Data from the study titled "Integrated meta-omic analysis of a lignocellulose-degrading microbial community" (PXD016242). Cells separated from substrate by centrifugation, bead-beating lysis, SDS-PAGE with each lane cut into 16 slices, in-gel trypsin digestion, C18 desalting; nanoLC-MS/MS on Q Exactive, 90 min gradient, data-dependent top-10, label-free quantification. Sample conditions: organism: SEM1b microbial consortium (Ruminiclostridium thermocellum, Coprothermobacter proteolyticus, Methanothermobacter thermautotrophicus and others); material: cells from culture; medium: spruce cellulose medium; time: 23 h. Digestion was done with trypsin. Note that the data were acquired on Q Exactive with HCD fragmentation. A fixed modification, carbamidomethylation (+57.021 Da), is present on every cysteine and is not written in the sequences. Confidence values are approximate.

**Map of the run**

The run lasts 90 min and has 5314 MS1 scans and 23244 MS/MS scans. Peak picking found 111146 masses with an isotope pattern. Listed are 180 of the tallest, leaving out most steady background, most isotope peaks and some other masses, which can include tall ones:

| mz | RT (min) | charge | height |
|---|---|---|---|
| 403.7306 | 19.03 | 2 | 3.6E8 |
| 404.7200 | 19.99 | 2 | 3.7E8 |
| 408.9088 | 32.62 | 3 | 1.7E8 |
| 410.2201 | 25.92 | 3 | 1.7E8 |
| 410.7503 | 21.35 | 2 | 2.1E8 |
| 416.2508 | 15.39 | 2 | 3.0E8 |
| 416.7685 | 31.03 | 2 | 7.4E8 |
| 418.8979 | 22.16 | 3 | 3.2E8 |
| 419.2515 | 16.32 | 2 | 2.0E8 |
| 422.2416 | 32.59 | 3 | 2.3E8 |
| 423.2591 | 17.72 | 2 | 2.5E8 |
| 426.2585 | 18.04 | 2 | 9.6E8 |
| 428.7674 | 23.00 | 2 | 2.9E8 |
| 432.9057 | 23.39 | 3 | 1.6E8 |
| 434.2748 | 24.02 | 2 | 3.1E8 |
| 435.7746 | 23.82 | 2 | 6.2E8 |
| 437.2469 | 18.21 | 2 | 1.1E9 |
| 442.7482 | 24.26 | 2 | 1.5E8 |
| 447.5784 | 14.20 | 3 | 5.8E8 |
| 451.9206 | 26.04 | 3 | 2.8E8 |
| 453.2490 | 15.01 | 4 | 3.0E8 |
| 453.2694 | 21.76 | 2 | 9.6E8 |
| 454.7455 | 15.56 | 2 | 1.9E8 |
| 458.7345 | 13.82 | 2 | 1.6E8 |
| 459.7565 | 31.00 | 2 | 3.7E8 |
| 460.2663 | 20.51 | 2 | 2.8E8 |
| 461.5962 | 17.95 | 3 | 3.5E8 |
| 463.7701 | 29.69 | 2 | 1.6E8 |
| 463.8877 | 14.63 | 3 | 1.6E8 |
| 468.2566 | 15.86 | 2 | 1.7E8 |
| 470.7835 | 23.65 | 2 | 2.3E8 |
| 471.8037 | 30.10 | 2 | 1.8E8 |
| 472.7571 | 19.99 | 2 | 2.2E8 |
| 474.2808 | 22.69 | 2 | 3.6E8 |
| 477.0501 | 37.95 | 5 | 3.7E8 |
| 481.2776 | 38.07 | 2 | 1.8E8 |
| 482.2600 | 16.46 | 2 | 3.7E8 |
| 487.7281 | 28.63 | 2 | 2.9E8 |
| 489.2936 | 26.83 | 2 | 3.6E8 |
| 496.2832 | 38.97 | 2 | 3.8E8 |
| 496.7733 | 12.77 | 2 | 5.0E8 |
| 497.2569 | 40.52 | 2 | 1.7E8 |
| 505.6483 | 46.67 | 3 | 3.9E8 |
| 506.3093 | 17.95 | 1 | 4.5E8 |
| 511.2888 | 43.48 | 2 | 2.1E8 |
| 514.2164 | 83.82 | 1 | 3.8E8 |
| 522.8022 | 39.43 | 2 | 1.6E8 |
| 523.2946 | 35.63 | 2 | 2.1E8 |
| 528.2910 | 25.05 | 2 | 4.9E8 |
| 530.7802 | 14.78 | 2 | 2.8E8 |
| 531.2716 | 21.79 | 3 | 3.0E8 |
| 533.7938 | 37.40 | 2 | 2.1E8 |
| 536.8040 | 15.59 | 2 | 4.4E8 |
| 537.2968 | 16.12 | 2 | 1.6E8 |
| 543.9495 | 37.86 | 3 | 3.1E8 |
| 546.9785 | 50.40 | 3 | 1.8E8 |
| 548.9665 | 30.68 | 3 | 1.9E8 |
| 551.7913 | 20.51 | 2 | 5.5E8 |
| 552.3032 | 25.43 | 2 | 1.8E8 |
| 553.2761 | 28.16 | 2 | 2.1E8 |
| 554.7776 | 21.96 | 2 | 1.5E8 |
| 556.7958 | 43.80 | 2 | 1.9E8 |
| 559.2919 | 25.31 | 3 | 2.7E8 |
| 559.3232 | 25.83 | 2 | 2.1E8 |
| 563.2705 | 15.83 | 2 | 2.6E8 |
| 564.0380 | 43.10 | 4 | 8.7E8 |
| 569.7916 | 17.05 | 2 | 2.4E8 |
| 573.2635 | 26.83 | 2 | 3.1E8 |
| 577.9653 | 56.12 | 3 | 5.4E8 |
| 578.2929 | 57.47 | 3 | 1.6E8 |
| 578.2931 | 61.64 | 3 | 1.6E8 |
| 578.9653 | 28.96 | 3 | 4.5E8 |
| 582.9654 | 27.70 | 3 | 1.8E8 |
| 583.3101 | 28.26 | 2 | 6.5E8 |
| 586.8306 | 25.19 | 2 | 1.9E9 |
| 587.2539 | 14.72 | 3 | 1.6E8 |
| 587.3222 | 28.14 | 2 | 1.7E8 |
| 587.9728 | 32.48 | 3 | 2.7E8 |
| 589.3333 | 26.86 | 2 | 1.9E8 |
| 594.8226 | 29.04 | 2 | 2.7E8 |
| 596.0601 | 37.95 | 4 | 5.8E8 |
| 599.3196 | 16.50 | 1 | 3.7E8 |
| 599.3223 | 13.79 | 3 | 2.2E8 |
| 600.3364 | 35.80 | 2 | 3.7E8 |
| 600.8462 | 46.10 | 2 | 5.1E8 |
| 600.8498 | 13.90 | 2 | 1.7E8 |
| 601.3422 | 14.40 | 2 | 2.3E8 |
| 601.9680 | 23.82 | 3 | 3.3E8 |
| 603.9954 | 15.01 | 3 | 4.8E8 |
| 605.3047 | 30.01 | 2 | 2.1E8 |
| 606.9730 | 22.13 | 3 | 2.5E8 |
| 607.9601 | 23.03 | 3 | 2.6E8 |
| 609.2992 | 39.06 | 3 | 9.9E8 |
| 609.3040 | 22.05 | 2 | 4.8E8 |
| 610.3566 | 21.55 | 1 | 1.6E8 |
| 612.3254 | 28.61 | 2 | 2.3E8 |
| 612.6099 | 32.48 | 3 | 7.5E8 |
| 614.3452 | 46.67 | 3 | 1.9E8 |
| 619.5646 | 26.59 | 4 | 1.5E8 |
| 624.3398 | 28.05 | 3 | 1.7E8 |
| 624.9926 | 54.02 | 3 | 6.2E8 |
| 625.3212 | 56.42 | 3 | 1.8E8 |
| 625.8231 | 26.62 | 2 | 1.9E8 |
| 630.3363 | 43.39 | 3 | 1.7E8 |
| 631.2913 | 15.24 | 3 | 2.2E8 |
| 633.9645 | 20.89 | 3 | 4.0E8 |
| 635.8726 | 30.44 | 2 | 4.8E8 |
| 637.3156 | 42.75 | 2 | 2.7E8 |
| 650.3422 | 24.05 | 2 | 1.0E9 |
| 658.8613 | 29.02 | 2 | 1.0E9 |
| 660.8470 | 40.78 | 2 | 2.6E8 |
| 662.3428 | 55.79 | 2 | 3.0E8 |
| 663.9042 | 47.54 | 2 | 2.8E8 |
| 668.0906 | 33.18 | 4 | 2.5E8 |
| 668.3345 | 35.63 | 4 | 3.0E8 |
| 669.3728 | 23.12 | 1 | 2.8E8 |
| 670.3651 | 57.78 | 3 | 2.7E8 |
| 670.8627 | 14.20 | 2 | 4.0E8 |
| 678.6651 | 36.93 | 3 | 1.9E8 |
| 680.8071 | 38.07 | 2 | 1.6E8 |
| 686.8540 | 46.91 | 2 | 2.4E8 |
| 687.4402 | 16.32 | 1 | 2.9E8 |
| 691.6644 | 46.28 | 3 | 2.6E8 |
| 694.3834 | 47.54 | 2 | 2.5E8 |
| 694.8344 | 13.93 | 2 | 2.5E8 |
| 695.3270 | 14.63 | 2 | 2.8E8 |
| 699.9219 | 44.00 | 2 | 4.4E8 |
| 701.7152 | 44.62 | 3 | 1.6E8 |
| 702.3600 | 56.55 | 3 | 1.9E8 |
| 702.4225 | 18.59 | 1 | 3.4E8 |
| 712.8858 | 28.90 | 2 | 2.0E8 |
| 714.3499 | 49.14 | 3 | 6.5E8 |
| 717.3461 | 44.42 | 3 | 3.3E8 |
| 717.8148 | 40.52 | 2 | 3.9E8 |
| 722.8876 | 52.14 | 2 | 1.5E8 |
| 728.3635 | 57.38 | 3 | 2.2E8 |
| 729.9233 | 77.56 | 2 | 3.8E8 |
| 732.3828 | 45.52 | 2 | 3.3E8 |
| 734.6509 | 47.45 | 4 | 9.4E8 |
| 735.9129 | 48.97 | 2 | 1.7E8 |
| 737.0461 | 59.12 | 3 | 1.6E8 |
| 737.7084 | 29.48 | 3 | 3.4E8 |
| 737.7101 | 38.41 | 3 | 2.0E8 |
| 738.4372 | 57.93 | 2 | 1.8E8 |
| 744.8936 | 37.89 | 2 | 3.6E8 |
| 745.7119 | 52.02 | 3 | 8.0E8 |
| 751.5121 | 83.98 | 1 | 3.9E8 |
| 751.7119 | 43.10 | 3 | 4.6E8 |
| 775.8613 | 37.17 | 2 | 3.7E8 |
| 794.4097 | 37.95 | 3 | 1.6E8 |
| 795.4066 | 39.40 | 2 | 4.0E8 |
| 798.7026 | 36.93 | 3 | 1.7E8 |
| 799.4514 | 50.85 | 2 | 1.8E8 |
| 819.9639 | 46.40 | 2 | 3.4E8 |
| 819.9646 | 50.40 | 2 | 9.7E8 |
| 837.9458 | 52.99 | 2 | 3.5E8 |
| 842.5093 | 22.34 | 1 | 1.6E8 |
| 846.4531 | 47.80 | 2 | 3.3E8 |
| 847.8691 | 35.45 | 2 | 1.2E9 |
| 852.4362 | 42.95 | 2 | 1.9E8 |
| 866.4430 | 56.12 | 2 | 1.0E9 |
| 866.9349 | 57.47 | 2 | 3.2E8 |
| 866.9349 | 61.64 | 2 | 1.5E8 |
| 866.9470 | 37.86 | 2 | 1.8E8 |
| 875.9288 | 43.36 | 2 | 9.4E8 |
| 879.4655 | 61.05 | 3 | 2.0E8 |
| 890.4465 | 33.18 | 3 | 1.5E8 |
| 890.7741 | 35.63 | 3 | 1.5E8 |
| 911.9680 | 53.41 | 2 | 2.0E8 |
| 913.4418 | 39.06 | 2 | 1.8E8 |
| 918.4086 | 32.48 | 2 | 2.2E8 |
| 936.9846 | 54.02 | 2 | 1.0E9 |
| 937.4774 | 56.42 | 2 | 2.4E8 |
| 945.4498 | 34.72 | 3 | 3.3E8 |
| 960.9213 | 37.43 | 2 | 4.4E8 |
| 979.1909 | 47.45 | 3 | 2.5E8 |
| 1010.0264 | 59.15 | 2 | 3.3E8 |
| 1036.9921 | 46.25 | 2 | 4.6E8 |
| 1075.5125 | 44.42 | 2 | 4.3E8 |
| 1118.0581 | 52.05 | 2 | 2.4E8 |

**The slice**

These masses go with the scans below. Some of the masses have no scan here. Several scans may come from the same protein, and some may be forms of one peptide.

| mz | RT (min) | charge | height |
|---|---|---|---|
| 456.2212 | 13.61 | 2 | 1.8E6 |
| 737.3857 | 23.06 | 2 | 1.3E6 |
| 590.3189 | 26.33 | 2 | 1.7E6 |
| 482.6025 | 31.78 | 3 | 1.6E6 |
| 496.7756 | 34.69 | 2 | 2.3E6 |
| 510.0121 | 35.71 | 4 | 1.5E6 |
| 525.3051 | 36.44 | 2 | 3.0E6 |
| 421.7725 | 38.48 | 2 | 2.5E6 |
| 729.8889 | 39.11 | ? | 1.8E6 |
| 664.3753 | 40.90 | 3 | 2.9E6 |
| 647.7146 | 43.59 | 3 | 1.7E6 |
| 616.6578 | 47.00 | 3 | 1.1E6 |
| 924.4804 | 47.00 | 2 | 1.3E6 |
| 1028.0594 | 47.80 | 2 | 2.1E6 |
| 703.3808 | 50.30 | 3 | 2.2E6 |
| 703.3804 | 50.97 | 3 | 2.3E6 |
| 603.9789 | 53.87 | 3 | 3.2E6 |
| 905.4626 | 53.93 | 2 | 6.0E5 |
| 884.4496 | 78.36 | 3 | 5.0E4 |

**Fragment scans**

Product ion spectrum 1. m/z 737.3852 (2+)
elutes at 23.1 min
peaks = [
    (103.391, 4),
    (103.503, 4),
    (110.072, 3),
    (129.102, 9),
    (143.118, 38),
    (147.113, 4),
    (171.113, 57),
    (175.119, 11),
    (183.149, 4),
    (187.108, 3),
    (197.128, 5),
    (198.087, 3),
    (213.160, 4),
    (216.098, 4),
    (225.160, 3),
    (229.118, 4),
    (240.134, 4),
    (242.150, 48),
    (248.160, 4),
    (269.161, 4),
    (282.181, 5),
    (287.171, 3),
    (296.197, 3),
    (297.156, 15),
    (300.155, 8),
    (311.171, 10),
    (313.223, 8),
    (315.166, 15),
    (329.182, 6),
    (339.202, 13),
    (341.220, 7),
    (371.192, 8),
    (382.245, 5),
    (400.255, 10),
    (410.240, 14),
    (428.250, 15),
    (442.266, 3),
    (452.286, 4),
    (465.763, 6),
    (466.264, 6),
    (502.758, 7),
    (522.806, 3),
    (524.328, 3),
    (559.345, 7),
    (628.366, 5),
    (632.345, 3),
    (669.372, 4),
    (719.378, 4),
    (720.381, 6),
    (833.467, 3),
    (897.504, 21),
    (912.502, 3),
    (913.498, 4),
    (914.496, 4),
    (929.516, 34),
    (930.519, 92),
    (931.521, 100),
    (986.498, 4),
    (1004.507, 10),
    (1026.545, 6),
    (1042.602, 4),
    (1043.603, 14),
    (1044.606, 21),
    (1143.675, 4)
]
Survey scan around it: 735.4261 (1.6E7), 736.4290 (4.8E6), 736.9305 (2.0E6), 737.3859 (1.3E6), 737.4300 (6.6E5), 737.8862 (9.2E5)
Best hit: no reliable match

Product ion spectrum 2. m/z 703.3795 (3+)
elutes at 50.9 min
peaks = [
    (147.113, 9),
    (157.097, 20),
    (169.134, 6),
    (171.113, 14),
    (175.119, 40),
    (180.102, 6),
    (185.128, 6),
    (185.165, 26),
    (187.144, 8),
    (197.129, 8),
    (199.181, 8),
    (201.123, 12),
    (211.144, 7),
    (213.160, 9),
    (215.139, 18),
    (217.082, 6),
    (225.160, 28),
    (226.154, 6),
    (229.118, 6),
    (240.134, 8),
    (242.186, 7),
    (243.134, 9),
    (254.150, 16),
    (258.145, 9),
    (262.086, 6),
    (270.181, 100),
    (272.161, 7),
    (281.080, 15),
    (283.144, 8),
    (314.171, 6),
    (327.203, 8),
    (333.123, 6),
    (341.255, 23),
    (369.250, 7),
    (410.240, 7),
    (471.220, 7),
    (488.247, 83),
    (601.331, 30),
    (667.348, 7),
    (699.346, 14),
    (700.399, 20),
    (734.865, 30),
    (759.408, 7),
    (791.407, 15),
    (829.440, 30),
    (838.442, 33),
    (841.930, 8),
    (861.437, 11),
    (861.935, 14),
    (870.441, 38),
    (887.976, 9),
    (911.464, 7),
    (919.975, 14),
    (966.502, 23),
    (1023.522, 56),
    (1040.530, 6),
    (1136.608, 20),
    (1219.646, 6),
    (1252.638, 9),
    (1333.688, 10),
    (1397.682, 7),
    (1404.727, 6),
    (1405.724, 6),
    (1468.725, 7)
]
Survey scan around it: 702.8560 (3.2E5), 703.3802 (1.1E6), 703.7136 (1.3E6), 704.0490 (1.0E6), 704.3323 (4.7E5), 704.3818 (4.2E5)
Best hit: VGLVGTIANM[+15.9949]IGHEVLPTDR
How sure: confident
Runners-up: none
Marked peaks: b2 = 157.097; internal GL = 171.113; y1 = 175.119; internal IA = 185.128; internal LV-CO = 185.165; internal TI-CO = 187.144; internal TI-H2O = 197.129; internal EV-CO = 201.123; internal LP = 211.144; internal LV = 213.160; internal TI = 215.139; internal TD = 217.082; internal EV = 229.118; internal VGT-H2O = 240.134; a3 = 242.186; internal GTI-H2O = 254.150; internal VGT = 258.145; internal NM[+15.9949] = 262.086; b3 = 270.181; internal GTI = 272.161; internal GLVG = 327.203; internal ANM[+15.9949] = 333.123; a4 = 341.255; b4 = 369.250; y4-NH3 = 471.220; y4 = 488.247; y5 = 601.331; y12-CH4SO²⁺ = 667.348; y12²⁺ = 699.346; y6 = 700.399; y13²⁺ = 734.865; y14-CH4SO²⁺ = 759.408; y14²⁺ = 791.407; y7 = 829.440; y16-CH4SO²⁺ = 838.442; y15²⁺ = 841.930; y16-H2O²⁺ = 861.437; y16-NH3²⁺ = 861.935; y16²⁺ = 870.441; y17-CH4SO²⁺ = 887.976; y17-NH3²⁺ = 911.464; y17²⁺ = 919.975; y8 = 966.502; y9 = 1023.522; y10 = 1136.608; y11-CH4SO = 1219.646; y12-CH4SO = 1333.688; y12 = 1397.682; y13-CH4SO = 1404.727; y13-CH4SO iso1 = 1405.724; y13 = 1468.725

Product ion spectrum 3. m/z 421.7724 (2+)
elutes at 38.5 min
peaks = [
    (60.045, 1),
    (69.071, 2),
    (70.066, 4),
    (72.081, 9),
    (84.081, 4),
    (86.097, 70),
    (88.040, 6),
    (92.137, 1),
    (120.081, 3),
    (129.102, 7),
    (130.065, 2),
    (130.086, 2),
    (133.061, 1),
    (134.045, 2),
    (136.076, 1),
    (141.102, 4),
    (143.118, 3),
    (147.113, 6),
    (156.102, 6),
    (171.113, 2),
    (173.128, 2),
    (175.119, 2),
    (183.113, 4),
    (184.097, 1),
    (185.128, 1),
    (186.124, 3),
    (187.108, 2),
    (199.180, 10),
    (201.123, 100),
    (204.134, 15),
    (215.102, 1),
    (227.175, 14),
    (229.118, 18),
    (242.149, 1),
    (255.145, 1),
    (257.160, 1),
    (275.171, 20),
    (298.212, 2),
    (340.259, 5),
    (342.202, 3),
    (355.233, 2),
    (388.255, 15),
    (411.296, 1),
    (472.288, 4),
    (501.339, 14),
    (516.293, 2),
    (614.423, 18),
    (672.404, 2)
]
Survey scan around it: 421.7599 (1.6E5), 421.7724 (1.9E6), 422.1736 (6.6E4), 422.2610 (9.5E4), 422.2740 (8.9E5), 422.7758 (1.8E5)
Best hit: DIILLAGK
How sure: confident
Runners-up: none
Marked peaks: Imm-K-NH3 = 84.081; Imm-L/I = 86.097; a1 = 88.040; y1-H2O = 129.102; y1-NH3 = 130.086; y1 = 147.113; internal LA = 185.128; y2-H2O = 186.124; y2-NH3 = 187.108; internal II-CO = 199.180; a2 = 201.123; y2 = 204.134; internal II = 227.175; b2 = 229.118; internal LAG = 242.149; y3-H2O = 257.160; y3 = 275.171; internal LLA = 298.212; internal IIL = 340.259; b3 = 342.202; internal LLAG = 355.233; y4 = 388.255; internal ILLA = 411.296; y5 = 501.339; y6 = 614.423

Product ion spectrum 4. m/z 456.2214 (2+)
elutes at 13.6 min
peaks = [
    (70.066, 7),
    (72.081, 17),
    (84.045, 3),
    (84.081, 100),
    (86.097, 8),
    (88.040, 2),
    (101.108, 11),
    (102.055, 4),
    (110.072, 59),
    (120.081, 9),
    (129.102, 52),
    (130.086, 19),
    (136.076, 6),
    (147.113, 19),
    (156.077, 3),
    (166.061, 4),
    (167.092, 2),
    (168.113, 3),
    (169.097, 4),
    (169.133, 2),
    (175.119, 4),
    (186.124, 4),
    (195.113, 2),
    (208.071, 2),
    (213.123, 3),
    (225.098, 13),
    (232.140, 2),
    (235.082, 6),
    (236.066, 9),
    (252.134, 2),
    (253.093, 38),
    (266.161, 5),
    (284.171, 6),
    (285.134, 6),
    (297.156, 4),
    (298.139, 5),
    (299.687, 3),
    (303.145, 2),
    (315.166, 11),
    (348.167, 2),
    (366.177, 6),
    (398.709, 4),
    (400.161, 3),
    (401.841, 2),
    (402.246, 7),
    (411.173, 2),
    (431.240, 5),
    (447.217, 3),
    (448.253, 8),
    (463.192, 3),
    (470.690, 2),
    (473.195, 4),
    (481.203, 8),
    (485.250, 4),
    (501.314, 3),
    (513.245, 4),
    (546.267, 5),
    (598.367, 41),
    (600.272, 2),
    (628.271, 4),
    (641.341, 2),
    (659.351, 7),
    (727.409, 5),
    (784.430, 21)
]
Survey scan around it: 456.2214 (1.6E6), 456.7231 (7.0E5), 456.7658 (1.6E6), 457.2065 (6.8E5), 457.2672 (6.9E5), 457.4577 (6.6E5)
Best hit: DHLDFHK
How sure: confident
Runners-up: none
Marked peaks: Imm-K-NH3 = 84.081; Imm-L/I = 86.097; a1 = 88.040; Imm-K = 101.108; Imm-H = 110.072; Imm-F = 120.081; y1-H2O = 129.102; y1-NH3 = 130.086; y1 = 147.113; a2 = 225.098; b2-H2O = 235.082; b2 = 253.093; y2-H2O = 266.161; y2 = 284.171; b3-H2O = 348.167; b3 = 366.177; y6²⁺ = 398.709; internal DFH = 400.161; y3 = 431.240; prec-H2O²⁺ = 447.217; b4-H2O = 463.192; b4 = 481.203; internal HLDF = 513.245; y4 = 546.267; b5 = 628.271; y5-H2O = 641.341; y5 = 659.351
Probably co-isolated: KGEPVGIGR (2+, m/z 456.77): y1 = 175.119; b2 = 186.124; y2 = 232.140; b3 = 315.166; y4 = 402.246; y5 = 501.314; y6 = 598.367; y7 = 727.409; y8 = 784.430

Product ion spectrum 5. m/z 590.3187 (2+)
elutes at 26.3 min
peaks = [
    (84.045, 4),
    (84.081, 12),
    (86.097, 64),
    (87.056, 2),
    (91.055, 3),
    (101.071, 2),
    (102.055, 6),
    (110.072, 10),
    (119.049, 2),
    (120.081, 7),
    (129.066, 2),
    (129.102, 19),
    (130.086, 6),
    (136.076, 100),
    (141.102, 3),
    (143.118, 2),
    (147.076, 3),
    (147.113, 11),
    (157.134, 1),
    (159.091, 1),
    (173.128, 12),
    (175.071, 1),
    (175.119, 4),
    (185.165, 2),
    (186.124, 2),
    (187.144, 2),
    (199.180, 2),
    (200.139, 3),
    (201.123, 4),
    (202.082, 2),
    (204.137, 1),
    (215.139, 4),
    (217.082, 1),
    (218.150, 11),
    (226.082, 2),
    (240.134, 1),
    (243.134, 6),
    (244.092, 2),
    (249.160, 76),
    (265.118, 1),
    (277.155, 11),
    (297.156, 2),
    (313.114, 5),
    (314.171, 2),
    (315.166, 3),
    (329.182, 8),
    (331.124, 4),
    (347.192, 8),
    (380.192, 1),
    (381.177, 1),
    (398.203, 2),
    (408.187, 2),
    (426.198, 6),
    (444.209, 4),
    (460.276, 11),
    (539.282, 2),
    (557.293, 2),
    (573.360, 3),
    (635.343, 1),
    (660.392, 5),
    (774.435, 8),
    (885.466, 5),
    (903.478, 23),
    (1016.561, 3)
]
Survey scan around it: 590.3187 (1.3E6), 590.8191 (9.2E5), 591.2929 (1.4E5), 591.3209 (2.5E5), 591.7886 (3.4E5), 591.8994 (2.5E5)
Best hit: YIENSIIEAK
How sure: confident
Runners-up: none
Marked peaks: Imm-E-H2O = 84.045; Imm-K-NH3 = 84.081; Imm-L/I = 86.097; Imm-N = 87.056; Imm-E = 102.055; y1-H2O = 129.102; y1-NH3 = 130.086; Imm-Y = 136.076; y1 = 147.113; y2-H2O = 200.139; y2-NH3 = 201.123; internal NS = 202.082; internal IE-CO = 215.139; y2 = 218.150; internal EN-H2O = 226.082; internal IE = 243.134; internal EN = 244.092; a2 = 249.160; b2 = 277.155; internal NSI-H2O = 297.156; internal ENS-H2O = 313.114; internal IEA = 314.171; internal NSI = 315.166; y3-H2O = 329.182; internal ENS = 331.124; y3 = 347.192; internal IENS = 444.209; y4 = 460.276; y5 = 573.360; y6 = 660.392; y7 = 774.435; y8-H2O = 885.466; y8 = 903.478; y9 = 1016.561

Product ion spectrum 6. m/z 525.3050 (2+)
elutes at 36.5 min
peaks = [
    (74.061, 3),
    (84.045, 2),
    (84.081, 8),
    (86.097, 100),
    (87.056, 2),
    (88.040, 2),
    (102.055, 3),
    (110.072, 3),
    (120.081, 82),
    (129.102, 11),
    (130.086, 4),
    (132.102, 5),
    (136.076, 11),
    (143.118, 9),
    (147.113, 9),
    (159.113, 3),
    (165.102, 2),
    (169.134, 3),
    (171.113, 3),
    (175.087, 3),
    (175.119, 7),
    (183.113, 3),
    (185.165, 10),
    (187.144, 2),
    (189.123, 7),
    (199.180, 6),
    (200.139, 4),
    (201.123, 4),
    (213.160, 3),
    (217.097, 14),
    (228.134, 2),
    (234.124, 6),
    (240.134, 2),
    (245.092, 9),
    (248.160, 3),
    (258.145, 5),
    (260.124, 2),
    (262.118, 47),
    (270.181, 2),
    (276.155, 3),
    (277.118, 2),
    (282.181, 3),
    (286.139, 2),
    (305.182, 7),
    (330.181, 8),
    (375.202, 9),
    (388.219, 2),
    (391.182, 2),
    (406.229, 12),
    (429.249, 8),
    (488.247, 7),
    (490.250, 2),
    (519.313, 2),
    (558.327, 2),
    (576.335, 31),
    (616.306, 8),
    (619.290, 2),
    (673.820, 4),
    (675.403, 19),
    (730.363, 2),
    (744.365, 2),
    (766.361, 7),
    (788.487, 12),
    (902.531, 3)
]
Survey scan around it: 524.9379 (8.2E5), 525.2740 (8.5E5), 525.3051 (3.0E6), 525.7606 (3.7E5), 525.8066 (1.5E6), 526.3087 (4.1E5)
Best hit: FNLVGITGTK
How sure: confident
Runners-up: none
Marked peaks: Imm-T = 74.061; Imm-K-NH3 = 84.081; Imm-L/I = 86.097; Imm-N = 87.056; Imm-F = 120.081; y1-H2O = 129.102; y1-NH3 = 130.086; internal GI-CO = 143.118; y1 = 147.113; internal GI = 171.113; internal LV-CO = 185.165; internal NL-CO = 200.139; internal LV = 213.160; internal NL = 228.134; a2 = 234.124; b2-NH3 = 245.092; y2 = 248.160; internal TGT = 260.124; b2 = 262.118; internal LVG = 270.181; y3 = 305.182; b3 = 375.202; y4-H2O = 388.219; y4 = 406.229; y5 = 519.313; y6-H2O = 558.327; y6 = 576.335; y7 = 675.403; y8 = 788.487; y9 = 902.531

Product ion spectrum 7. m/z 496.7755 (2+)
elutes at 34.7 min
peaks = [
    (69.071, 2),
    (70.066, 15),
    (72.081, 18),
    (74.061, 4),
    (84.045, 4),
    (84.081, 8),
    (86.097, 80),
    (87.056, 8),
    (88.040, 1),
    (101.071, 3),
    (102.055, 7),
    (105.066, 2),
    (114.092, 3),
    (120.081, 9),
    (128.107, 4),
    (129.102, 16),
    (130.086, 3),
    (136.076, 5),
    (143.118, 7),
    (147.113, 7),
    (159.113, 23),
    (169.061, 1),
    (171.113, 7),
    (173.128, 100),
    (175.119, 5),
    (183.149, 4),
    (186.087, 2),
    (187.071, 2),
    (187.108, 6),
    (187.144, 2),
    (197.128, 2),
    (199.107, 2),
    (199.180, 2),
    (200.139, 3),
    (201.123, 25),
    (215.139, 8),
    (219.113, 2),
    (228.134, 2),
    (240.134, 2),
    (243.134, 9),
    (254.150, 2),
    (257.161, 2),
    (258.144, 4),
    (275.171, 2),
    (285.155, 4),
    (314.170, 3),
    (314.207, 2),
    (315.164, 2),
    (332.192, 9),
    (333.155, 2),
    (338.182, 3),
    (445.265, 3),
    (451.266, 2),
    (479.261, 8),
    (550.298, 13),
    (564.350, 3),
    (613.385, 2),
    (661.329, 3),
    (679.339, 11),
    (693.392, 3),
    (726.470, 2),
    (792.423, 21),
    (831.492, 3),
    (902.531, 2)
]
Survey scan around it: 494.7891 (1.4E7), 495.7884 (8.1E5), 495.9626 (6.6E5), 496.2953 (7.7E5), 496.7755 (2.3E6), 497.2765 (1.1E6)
Best hit: SILEAFGQK
How sure: confident
Runners-up: none
Marked peaks: Imm-E-H2O = 84.045; Imm-K-NH3 = 84.081; Imm-L/I = 86.097; Imm-Q = 101.071; Imm-E = 102.055; Imm-F = 120.081; y1-H2O = 129.102; y1-NH3 = 130.086; y1 = 147.113; a2 = 173.128; internal GQ = 186.087; b2 = 201.123; internal LE-CO = 215.139; internal AF = 219.113; y4²⁺ = 240.134; internal LE = 243.134; y2-H2O = 257.161; y2-NH3 = 258.144; y2 = 275.171; internal LEA = 314.170; b3 = 314.207; y3-NH3 = 315.164; y3 = 332.192; internal FGQ = 333.155; y4 = 479.261; y5 = 550.298; y6-H2O = 661.329; y6 = 679.339; y7 = 792.423

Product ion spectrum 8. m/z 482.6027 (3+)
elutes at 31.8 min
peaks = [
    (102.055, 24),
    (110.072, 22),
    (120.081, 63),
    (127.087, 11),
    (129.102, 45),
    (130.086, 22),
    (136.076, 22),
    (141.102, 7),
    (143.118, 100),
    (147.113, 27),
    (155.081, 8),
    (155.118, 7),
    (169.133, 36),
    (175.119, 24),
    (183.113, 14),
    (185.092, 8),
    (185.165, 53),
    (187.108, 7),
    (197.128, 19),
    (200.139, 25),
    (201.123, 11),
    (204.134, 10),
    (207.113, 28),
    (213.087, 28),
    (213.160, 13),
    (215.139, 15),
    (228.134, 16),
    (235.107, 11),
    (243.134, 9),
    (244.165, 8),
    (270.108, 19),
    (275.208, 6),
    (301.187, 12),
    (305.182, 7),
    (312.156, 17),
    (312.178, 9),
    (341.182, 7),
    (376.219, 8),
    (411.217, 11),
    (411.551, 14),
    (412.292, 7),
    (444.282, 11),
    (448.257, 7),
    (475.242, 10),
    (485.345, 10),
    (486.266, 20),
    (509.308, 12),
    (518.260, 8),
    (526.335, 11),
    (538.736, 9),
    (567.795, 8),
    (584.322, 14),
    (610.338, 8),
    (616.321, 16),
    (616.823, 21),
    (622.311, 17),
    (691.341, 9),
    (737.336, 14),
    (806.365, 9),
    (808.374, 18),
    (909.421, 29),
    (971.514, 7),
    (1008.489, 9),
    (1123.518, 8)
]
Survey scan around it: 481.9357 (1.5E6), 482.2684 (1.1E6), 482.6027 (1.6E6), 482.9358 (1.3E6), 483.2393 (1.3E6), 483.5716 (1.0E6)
Best hit: KGLINIDNEFGPK as its M+1 isotope
How sure: confident
Runners-up: none
Marked peaks: Imm-E = 102.055; Imm-F = 120.081; y1-H2O = 129.102; y1-NH3 = 130.086; b3-H2O²⁺ = 141.102; y1 = 147.113; y2 = 244.165; y3 = 301.187; b4 = 412.292; y4 = 448.257; b5-NH3 = 509.308; b5 = 526.335; y6 = 691.341; y7 = 806.365

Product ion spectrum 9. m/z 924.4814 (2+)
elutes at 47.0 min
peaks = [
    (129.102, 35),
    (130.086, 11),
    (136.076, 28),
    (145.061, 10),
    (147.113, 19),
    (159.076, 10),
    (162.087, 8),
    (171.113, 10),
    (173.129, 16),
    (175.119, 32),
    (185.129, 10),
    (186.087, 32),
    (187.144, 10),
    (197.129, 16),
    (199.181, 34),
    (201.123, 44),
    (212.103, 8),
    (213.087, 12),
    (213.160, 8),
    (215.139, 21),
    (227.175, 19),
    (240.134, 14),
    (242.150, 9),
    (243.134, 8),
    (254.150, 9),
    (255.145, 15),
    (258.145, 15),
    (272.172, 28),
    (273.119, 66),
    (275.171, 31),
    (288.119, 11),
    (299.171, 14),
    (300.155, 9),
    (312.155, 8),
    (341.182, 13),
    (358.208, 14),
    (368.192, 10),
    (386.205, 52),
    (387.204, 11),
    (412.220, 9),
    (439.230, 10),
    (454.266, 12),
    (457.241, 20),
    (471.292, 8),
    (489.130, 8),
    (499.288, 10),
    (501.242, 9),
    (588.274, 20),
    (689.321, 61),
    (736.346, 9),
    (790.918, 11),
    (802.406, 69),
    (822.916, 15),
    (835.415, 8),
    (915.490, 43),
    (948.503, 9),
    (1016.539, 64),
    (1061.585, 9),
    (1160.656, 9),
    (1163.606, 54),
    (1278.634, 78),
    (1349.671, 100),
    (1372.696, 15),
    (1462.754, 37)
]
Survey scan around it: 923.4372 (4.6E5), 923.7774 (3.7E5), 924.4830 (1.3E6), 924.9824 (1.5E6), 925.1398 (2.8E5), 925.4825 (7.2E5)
Best hit: ISGQLADFTIITSDNPR
How sure: confident
Runners-up: none
Marked peaks: internal SG = 145.061; a2 = 173.129; y1 = 175.119; internal LA = 185.129; internal GQ = 186.087; internal TI-CO = 187.144; internal TI-H2O = 197.129; internal II-CO = 199.181; b2 = 201.123; internal NP = 212.103; internal TI = 215.139; internal II = 227.175; b3-H2O = 240.134; internal QL = 242.150; y2-NH3 = 255.145; b3 = 258.145; y2 = 272.172; internal SGQ = 273.119; internal GQL = 299.171; internal LAD = 300.155; a4 = 358.208; b4-H2O = 368.192; b4 = 386.205; a5 = 471.292; b5 = 499.288; y4 = 501.242; y5 = 588.274; y6 = 689.321; y7 = 802.406; y8 = 915.490; y9 = 1016.539; y10 = 1163.606; y11 = 1278.634; y12 = 1349.671; b14 = 1462.754

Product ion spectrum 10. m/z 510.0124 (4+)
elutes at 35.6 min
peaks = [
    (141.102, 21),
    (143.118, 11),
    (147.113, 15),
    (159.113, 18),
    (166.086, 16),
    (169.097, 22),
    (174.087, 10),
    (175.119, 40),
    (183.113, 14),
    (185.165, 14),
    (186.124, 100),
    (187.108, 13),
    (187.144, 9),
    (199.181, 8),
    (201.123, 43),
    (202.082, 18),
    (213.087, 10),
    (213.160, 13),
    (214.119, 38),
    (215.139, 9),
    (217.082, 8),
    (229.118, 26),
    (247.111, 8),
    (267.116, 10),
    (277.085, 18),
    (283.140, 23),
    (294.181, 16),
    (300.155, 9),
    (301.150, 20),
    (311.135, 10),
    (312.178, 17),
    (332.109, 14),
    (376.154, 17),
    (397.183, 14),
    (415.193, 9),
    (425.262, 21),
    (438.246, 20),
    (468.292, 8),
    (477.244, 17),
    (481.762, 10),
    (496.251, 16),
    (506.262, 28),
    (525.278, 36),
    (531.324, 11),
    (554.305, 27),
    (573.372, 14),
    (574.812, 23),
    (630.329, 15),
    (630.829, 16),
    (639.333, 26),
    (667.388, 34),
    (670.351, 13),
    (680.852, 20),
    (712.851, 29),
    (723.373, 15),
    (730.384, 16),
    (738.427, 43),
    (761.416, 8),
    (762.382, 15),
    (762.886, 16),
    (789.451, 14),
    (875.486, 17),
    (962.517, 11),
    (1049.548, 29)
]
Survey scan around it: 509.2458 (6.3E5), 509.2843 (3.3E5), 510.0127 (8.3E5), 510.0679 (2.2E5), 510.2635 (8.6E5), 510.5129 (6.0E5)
Best hit: NVNSVVM[+15.9949]EVSSHALELHR
How sure: confident
Runners-up: none
Marked peaks: internal SV-CO = 159.113; internal SV-H2O = 169.097; internal NS-CO = 174.087; y1 = 175.119; a2 = 186.124; internal SV = 187.108; internal EV-CO = 201.123; internal NS = 202.082; b2 = 214.119; internal EV = 229.118; internal VM[+15.9949] = 247.111; internal M[+15.9949]E = 277.085; internal VNS-H2O = 283.140; internal VNS = 301.150; b3-NH3 = 311.135; y2 = 312.178; internal VM[+15.9949]E = 376.154; b4-H2O = 397.183; b4 = 415.193; y3 = 425.262; y7²⁺ = 438.246; y8²⁺ = 481.762; b5-H2O = 496.251; y9²⁺ = 525.278; y4 = 554.305; y10²⁺ = 574.812; y11-H2O²⁺ = 630.329; y11-H2O²⁺ iso1 = 630.829; y11²⁺ = 639.333; y5 = 667.388; y12-CH4SO²⁺ = 680.852; y12²⁺ = 712.851; y13-CH4SO²⁺ = 730.384; y6 = 738.427; y13²⁺ = 762.382; y13²⁺ iso1 = 762.886; y7 = 875.486; y8 = 962.517; y9 = 1049.548

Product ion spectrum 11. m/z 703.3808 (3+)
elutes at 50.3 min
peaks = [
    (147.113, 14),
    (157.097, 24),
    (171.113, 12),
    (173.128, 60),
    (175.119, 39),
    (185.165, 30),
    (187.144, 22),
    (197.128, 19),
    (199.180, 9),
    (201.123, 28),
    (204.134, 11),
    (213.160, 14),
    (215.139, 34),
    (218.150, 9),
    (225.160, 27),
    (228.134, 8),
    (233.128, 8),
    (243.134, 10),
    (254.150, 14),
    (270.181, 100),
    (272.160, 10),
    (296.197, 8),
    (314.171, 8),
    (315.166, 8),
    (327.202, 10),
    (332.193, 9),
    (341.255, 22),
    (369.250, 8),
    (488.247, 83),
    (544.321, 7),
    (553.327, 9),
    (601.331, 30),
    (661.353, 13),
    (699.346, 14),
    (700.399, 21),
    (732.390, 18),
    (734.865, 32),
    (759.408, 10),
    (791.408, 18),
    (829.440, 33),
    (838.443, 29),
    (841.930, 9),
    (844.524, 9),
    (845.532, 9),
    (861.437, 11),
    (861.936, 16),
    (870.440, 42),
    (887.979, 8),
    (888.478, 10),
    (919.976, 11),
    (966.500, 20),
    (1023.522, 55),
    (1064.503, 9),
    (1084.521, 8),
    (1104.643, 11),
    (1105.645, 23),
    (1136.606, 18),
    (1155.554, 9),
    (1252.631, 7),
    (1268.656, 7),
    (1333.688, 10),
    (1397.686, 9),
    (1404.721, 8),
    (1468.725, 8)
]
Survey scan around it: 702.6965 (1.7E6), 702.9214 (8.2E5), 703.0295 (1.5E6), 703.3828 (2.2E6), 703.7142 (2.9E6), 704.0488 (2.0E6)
The same precursor as scan 2. Recurring here: scan 2's y12, y12²⁺, y13, y13²⁺, y14²⁺, y15²⁺, y16²⁺ and y17²⁺.
Best hit: VGLVGTIANM[+15.9949]IGHEVLPTDR
How sure: confident
Runners-up: none
Marked peaks: b2 = 157.097; internal GL = 171.113; y1 = 175.119; internal LV-CO = 185.165; internal TI-CO = 187.144; internal TI-H2O = 197.128; internal LV = 213.160; internal TI = 215.139; internal GTI-H2O = 254.150; b3 = 270.181; internal GTI = 272.160; internal GLVG = 327.202; a4 = 341.255; b4 = 369.250; y4 = 488.247; y5 = 601.331; y12²⁺ = 699.346; y6 = 700.399; y13²⁺ = 734.865; y14-CH4SO²⁺ = 759.408; y14²⁺ = 791.408; y7 = 829.440; y16-CH4SO²⁺ = 838.443; y15²⁺ = 841.930; y16-H2O²⁺ = 861.437; y16-NH3²⁺ = 861.936; y16²⁺ = 870.440; y17-CH4SO²⁺ = 887.979; y17-CH4SO²⁺ iso1 = 888.478; y17²⁺ = 919.976; y8 = 966.500; y9 = 1023.522; y10 = 1136.606; y12-CH4SO = 1333.688; y12 = 1397.686; y13-CH4SO = 1404.721; y13 = 1468.725

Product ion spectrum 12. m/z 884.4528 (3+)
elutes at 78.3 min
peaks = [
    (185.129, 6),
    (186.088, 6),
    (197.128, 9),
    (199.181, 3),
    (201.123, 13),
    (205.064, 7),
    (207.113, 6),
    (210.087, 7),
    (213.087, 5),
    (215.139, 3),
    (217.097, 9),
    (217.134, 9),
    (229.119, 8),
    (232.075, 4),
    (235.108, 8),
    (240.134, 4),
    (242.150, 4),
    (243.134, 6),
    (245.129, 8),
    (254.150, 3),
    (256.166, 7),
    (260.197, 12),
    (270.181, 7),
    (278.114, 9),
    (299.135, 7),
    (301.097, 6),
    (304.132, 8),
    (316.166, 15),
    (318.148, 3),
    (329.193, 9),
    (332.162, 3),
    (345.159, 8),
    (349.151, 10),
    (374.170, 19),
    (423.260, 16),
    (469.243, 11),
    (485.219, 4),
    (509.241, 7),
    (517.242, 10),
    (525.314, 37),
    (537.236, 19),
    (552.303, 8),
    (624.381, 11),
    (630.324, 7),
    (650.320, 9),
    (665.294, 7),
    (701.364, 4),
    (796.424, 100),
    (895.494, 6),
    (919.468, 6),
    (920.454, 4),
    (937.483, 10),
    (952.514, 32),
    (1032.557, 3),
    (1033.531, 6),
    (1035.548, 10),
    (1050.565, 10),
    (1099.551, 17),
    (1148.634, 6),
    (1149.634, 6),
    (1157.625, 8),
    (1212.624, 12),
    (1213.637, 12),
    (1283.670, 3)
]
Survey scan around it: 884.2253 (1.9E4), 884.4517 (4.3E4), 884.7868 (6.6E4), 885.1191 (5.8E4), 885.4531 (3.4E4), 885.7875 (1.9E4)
Best hit: FSVYNALAAIGTCALM[+15.9949]GVPFEYIK
How sure: confident
Runners-up: none
Marked peaks: internal AL = 185.129; internal NA = 186.088; internal VP = 197.128; internal M[+15.9949]G = 205.064; a2 = 207.113; b2-H2O = 217.097; internal PF-CO = 217.134; internal CA = 232.075; b2 = 235.108; internal AIG = 242.150; internal PF = 245.129; internal GVP = 254.150; internal ALA = 256.166; y2 = 260.197; internal YN = 278.114; internal M[+15.9949]GV = 304.132; b3-H2O = 316.166; internal LM[+15.9949]G = 318.148; internal ALM[+15.9949] = 332.162; internal CAL = 345.159; internal YNA = 349.151; internal PFE = 374.170; y3 = 423.260; internal PFEY = 537.236; y4 = 552.303; internal PFEYI = 650.320; b6-NH3 = 665.294; y6 = 796.424; y7 = 895.494; b9-H2O = 919.468; b9-NH3 = 920.454; b9 = 937.483; y8 = 952.514; b10-H2O = 1032.557; b10-NH3 = 1033.531; y9-CH4SO = 1035.548; b10 = 1050.565; y9 = 1099.551; y10-CH4SO = 1148.634; y10-CH4SO iso1 = 1149.634; y10 = 1212.624; y10 iso1 = 1213.637; y11 = 1283.670

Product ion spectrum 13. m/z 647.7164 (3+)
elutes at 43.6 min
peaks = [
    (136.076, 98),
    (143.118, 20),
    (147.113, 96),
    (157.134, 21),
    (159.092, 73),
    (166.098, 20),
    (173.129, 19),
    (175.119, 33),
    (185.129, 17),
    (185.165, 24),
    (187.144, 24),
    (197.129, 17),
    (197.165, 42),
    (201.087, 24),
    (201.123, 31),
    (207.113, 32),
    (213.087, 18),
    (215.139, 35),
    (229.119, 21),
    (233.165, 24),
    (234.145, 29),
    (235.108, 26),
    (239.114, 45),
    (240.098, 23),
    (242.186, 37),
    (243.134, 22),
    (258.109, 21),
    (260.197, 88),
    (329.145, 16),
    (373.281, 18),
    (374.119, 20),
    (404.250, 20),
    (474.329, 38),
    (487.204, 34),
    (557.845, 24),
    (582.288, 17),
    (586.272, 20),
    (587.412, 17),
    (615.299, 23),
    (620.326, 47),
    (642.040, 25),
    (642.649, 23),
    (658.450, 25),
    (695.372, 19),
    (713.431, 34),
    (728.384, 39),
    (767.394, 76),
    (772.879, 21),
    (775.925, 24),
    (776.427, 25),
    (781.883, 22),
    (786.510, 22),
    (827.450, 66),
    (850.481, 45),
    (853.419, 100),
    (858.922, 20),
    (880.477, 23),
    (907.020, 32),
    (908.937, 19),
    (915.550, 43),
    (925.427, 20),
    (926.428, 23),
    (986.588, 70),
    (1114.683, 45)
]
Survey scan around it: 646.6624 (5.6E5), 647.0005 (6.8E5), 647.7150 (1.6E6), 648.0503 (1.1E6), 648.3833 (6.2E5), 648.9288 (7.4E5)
Best hit: KIEEDLVKAEQAITILK
How sure: confident
Runners-up: none
Marked peaks: y1 = 147.113; y3²⁺ = 187.144; b2 = 242.186; y2 = 260.197; internal AEQ = 329.145; y3 = 373.281; internal EED = 374.119; y4 = 474.329; internal IEED = 487.204; y10²⁺ = 557.845; y5 = 587.412; b5 = 615.299; prec-NH3³⁺ = 642.040; y6 = 658.450; b6 = 728.384; b14-H2O²⁺ = 775.925; b14-H2O²⁺ iso1 = 776.427; y7 = 786.510; b7 = 827.450; y15²⁺ = 850.481; y16²⁺ = 907.020; y8 = 915.550; y9 = 986.588; y10 = 1114.683

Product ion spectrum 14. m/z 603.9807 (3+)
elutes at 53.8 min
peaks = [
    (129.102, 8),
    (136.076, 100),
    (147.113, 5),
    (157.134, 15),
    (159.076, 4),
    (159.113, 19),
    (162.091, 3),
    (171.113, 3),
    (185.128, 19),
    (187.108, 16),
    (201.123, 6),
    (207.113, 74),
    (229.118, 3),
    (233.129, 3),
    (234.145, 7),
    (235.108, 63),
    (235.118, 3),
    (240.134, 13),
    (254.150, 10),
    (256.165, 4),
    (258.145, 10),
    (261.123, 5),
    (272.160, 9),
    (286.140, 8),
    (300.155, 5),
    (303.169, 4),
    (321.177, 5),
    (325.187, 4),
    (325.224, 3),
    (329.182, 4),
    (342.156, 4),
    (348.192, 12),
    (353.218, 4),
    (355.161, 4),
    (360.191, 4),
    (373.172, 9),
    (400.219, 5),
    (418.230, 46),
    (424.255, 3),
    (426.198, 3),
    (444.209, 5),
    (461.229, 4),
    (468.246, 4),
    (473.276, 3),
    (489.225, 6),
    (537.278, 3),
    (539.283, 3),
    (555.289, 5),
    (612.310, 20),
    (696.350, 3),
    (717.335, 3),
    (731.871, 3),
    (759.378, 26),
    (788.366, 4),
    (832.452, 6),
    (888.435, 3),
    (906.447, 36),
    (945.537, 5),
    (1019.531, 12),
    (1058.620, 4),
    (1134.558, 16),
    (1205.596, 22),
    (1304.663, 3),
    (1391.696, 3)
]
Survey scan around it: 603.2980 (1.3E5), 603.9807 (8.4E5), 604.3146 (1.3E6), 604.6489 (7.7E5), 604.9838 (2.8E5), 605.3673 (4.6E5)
Best hit: YALASVADIFFGHPSSK
How sure: confident
Runners-up: none
Marked peaks: y1-H2O = 129.102; Imm-Y = 136.076; y1 = 147.113; internal AL-CO = 157.134; internal AS = 159.076; internal SV-CO = 159.113; internal VA = 171.113; internal AL = 185.128; internal SV = 187.108; internal DI-CO = 201.123; a2 = 207.113; internal DI = 229.118; y2 = 234.145; b2 = 235.108; internal HP = 235.118; internal ASV-H2O = 240.134; internal LAS-H2O = 254.150; internal ALA = 256.165; internal ASV = 258.145; internal LAS = 272.160; internal VAD = 286.140; internal ADI = 300.155; y3-H2O = 303.169; y3 = 321.177; internal ASVA = 329.182; internal FGH = 342.156; b3 = 348.192; internal SVAD = 373.172; y4-H2O = 400.219; y4 = 418.230; internal FFGH = 489.225; y5-H2O = 537.278; y5 = 555.289; y6 = 612.310; y13²⁺ = 696.350; y14²⁺ = 731.871; y7 = 759.378; y8-H2O = 888.435; y8 = 906.447; y9 = 1019.531; y10 = 1134.558; y11 = 1205.596; y12 = 1304.663; y13 = 1391.696

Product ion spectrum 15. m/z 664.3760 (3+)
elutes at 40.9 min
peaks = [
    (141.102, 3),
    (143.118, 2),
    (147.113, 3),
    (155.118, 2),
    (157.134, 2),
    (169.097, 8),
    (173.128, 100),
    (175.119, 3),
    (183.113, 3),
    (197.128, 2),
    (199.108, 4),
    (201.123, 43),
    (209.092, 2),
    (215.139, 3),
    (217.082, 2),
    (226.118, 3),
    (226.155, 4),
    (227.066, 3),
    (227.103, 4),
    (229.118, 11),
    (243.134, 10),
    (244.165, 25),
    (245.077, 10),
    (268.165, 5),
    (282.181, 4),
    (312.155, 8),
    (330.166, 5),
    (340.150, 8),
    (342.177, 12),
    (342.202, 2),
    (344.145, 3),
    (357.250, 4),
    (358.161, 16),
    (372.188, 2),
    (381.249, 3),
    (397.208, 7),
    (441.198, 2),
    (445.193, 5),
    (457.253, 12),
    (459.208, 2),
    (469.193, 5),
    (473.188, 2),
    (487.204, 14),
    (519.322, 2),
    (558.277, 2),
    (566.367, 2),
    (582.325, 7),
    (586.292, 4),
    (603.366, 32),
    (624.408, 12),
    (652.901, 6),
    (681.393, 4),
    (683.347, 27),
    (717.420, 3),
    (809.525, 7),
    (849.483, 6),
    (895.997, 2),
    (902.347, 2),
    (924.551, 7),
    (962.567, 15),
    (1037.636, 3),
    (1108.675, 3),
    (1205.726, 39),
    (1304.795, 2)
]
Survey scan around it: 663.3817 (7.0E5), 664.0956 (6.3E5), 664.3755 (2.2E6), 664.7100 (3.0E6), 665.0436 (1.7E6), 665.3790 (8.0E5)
Best hit: TVEDIEVPALDGKPAVLPK
How sure: confident
Runners-up: none
Marked peaks: internal PA-CO = 141.102; y1 = 147.113; internal PA = 169.097; a2 = 173.128; b2-H2O = 183.113; internal VP = 197.128; b2 = 201.123; internal IE-CO = 215.139; internal ED-CO = 217.082; y2-H2O = 226.155; internal ED-H2O = 227.066; internal VE = 229.118; internal IE = 243.134; y2 = 244.165; internal ED = 245.077; internal VPA = 268.165; internal PAL = 282.181; b3-H2O = 312.155; b3 = 330.166; internal EDI-H2O = 340.150; internal IEV = 342.202; internal VED = 344.145; y3 = 357.250; internal EDI = 358.161; internal VPAL = 381.249; internal EVPA = 397.208; b4 = 445.193; internal EDIE = 487.204; y10²⁺ = 519.322; b5 = 558.277; internal PALDGK = 582.325; y12²⁺ = 603.366; y6 = 624.408; y13²⁺ = 652.901; y14²⁺ = 717.420; y8 = 809.525; y17²⁺ = 895.997; y9 = 924.551; y10 = 1037.636; y11 = 1108.675; y12 = 1205.726; y13 = 1304.795

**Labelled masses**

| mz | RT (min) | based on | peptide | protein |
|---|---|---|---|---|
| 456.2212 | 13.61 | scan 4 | DHLDFHK | murE |
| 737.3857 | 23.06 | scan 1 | unassigned | - |
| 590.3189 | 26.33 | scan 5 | YIENSIIEAK | Flagellar Assembly Protein A N-terminal region domain-containing protein (A3DCQ6) |
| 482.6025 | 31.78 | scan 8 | KGLINIDNEFGPK as its M+1 isotope | murE |
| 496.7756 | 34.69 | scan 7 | SILEAFGQK | murE |
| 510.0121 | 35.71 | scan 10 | NVNSVVM[+15.9949]EVSSHALELHR | murE |
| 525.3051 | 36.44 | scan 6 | FNLVGITGTK | murE |
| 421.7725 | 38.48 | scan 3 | DIILLAGK | murE |
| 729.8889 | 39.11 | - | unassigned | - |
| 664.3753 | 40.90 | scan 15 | TVEDIEVPALDGKPAVLPK | Flagellar Assembly Protein A N-terminal region domain-containing protein (A3DCQ6) |
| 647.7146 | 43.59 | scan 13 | KIEEDLVKAEQAITILK | Flagellar Assembly Protein A N-terminal region domain-containing protein (A3DCQ6) |
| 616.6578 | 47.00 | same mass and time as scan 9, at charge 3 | ISGQLADFTIITSDNPR | murE |
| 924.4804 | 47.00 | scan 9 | ISGQLADFTIITSDNPR | murE |
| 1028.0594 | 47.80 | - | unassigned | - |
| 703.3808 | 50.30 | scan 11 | VGLVGTIANM[+15.9949]IGHEVLPTDR | murE |
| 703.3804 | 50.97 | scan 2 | VGLVGTIANM[+15.9949]IGHEVLPTDR | murE |
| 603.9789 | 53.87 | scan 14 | YALASVADIFFGHPSSK | murE |
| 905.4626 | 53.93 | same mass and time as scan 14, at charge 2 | YALASVADIFFGHPSSK | murE |
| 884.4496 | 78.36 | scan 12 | FSVYNALAAIGTCALM[+15.9949]GVPFEYIK | murE |

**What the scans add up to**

- Scans 2, 3, 4, 6, 7, 8, 9, 10, 11, 12 and 14: 10 peptides of UDP-N-acetylmuramoyl-L-alanyl-D-glutamate--2,6-diaminopimelate ligase (murE, A3DE31, Acetivibrio thermocellus). These scans cover residues 86-112, 123-151, 170-187, 204-210, 228-240, 293-316, 386-402 and 445-452 of its 485 residues.
- Scans 5, 13 and 15: 3 peptides of Flagellar Assembly Protein A N-terminal region domain-containing protein (Cthe_0498, A3DCQ6, Acetivibrio thermocellus). These scans cover residues 216-234, 346-355 and 430-446 of its 542 residues.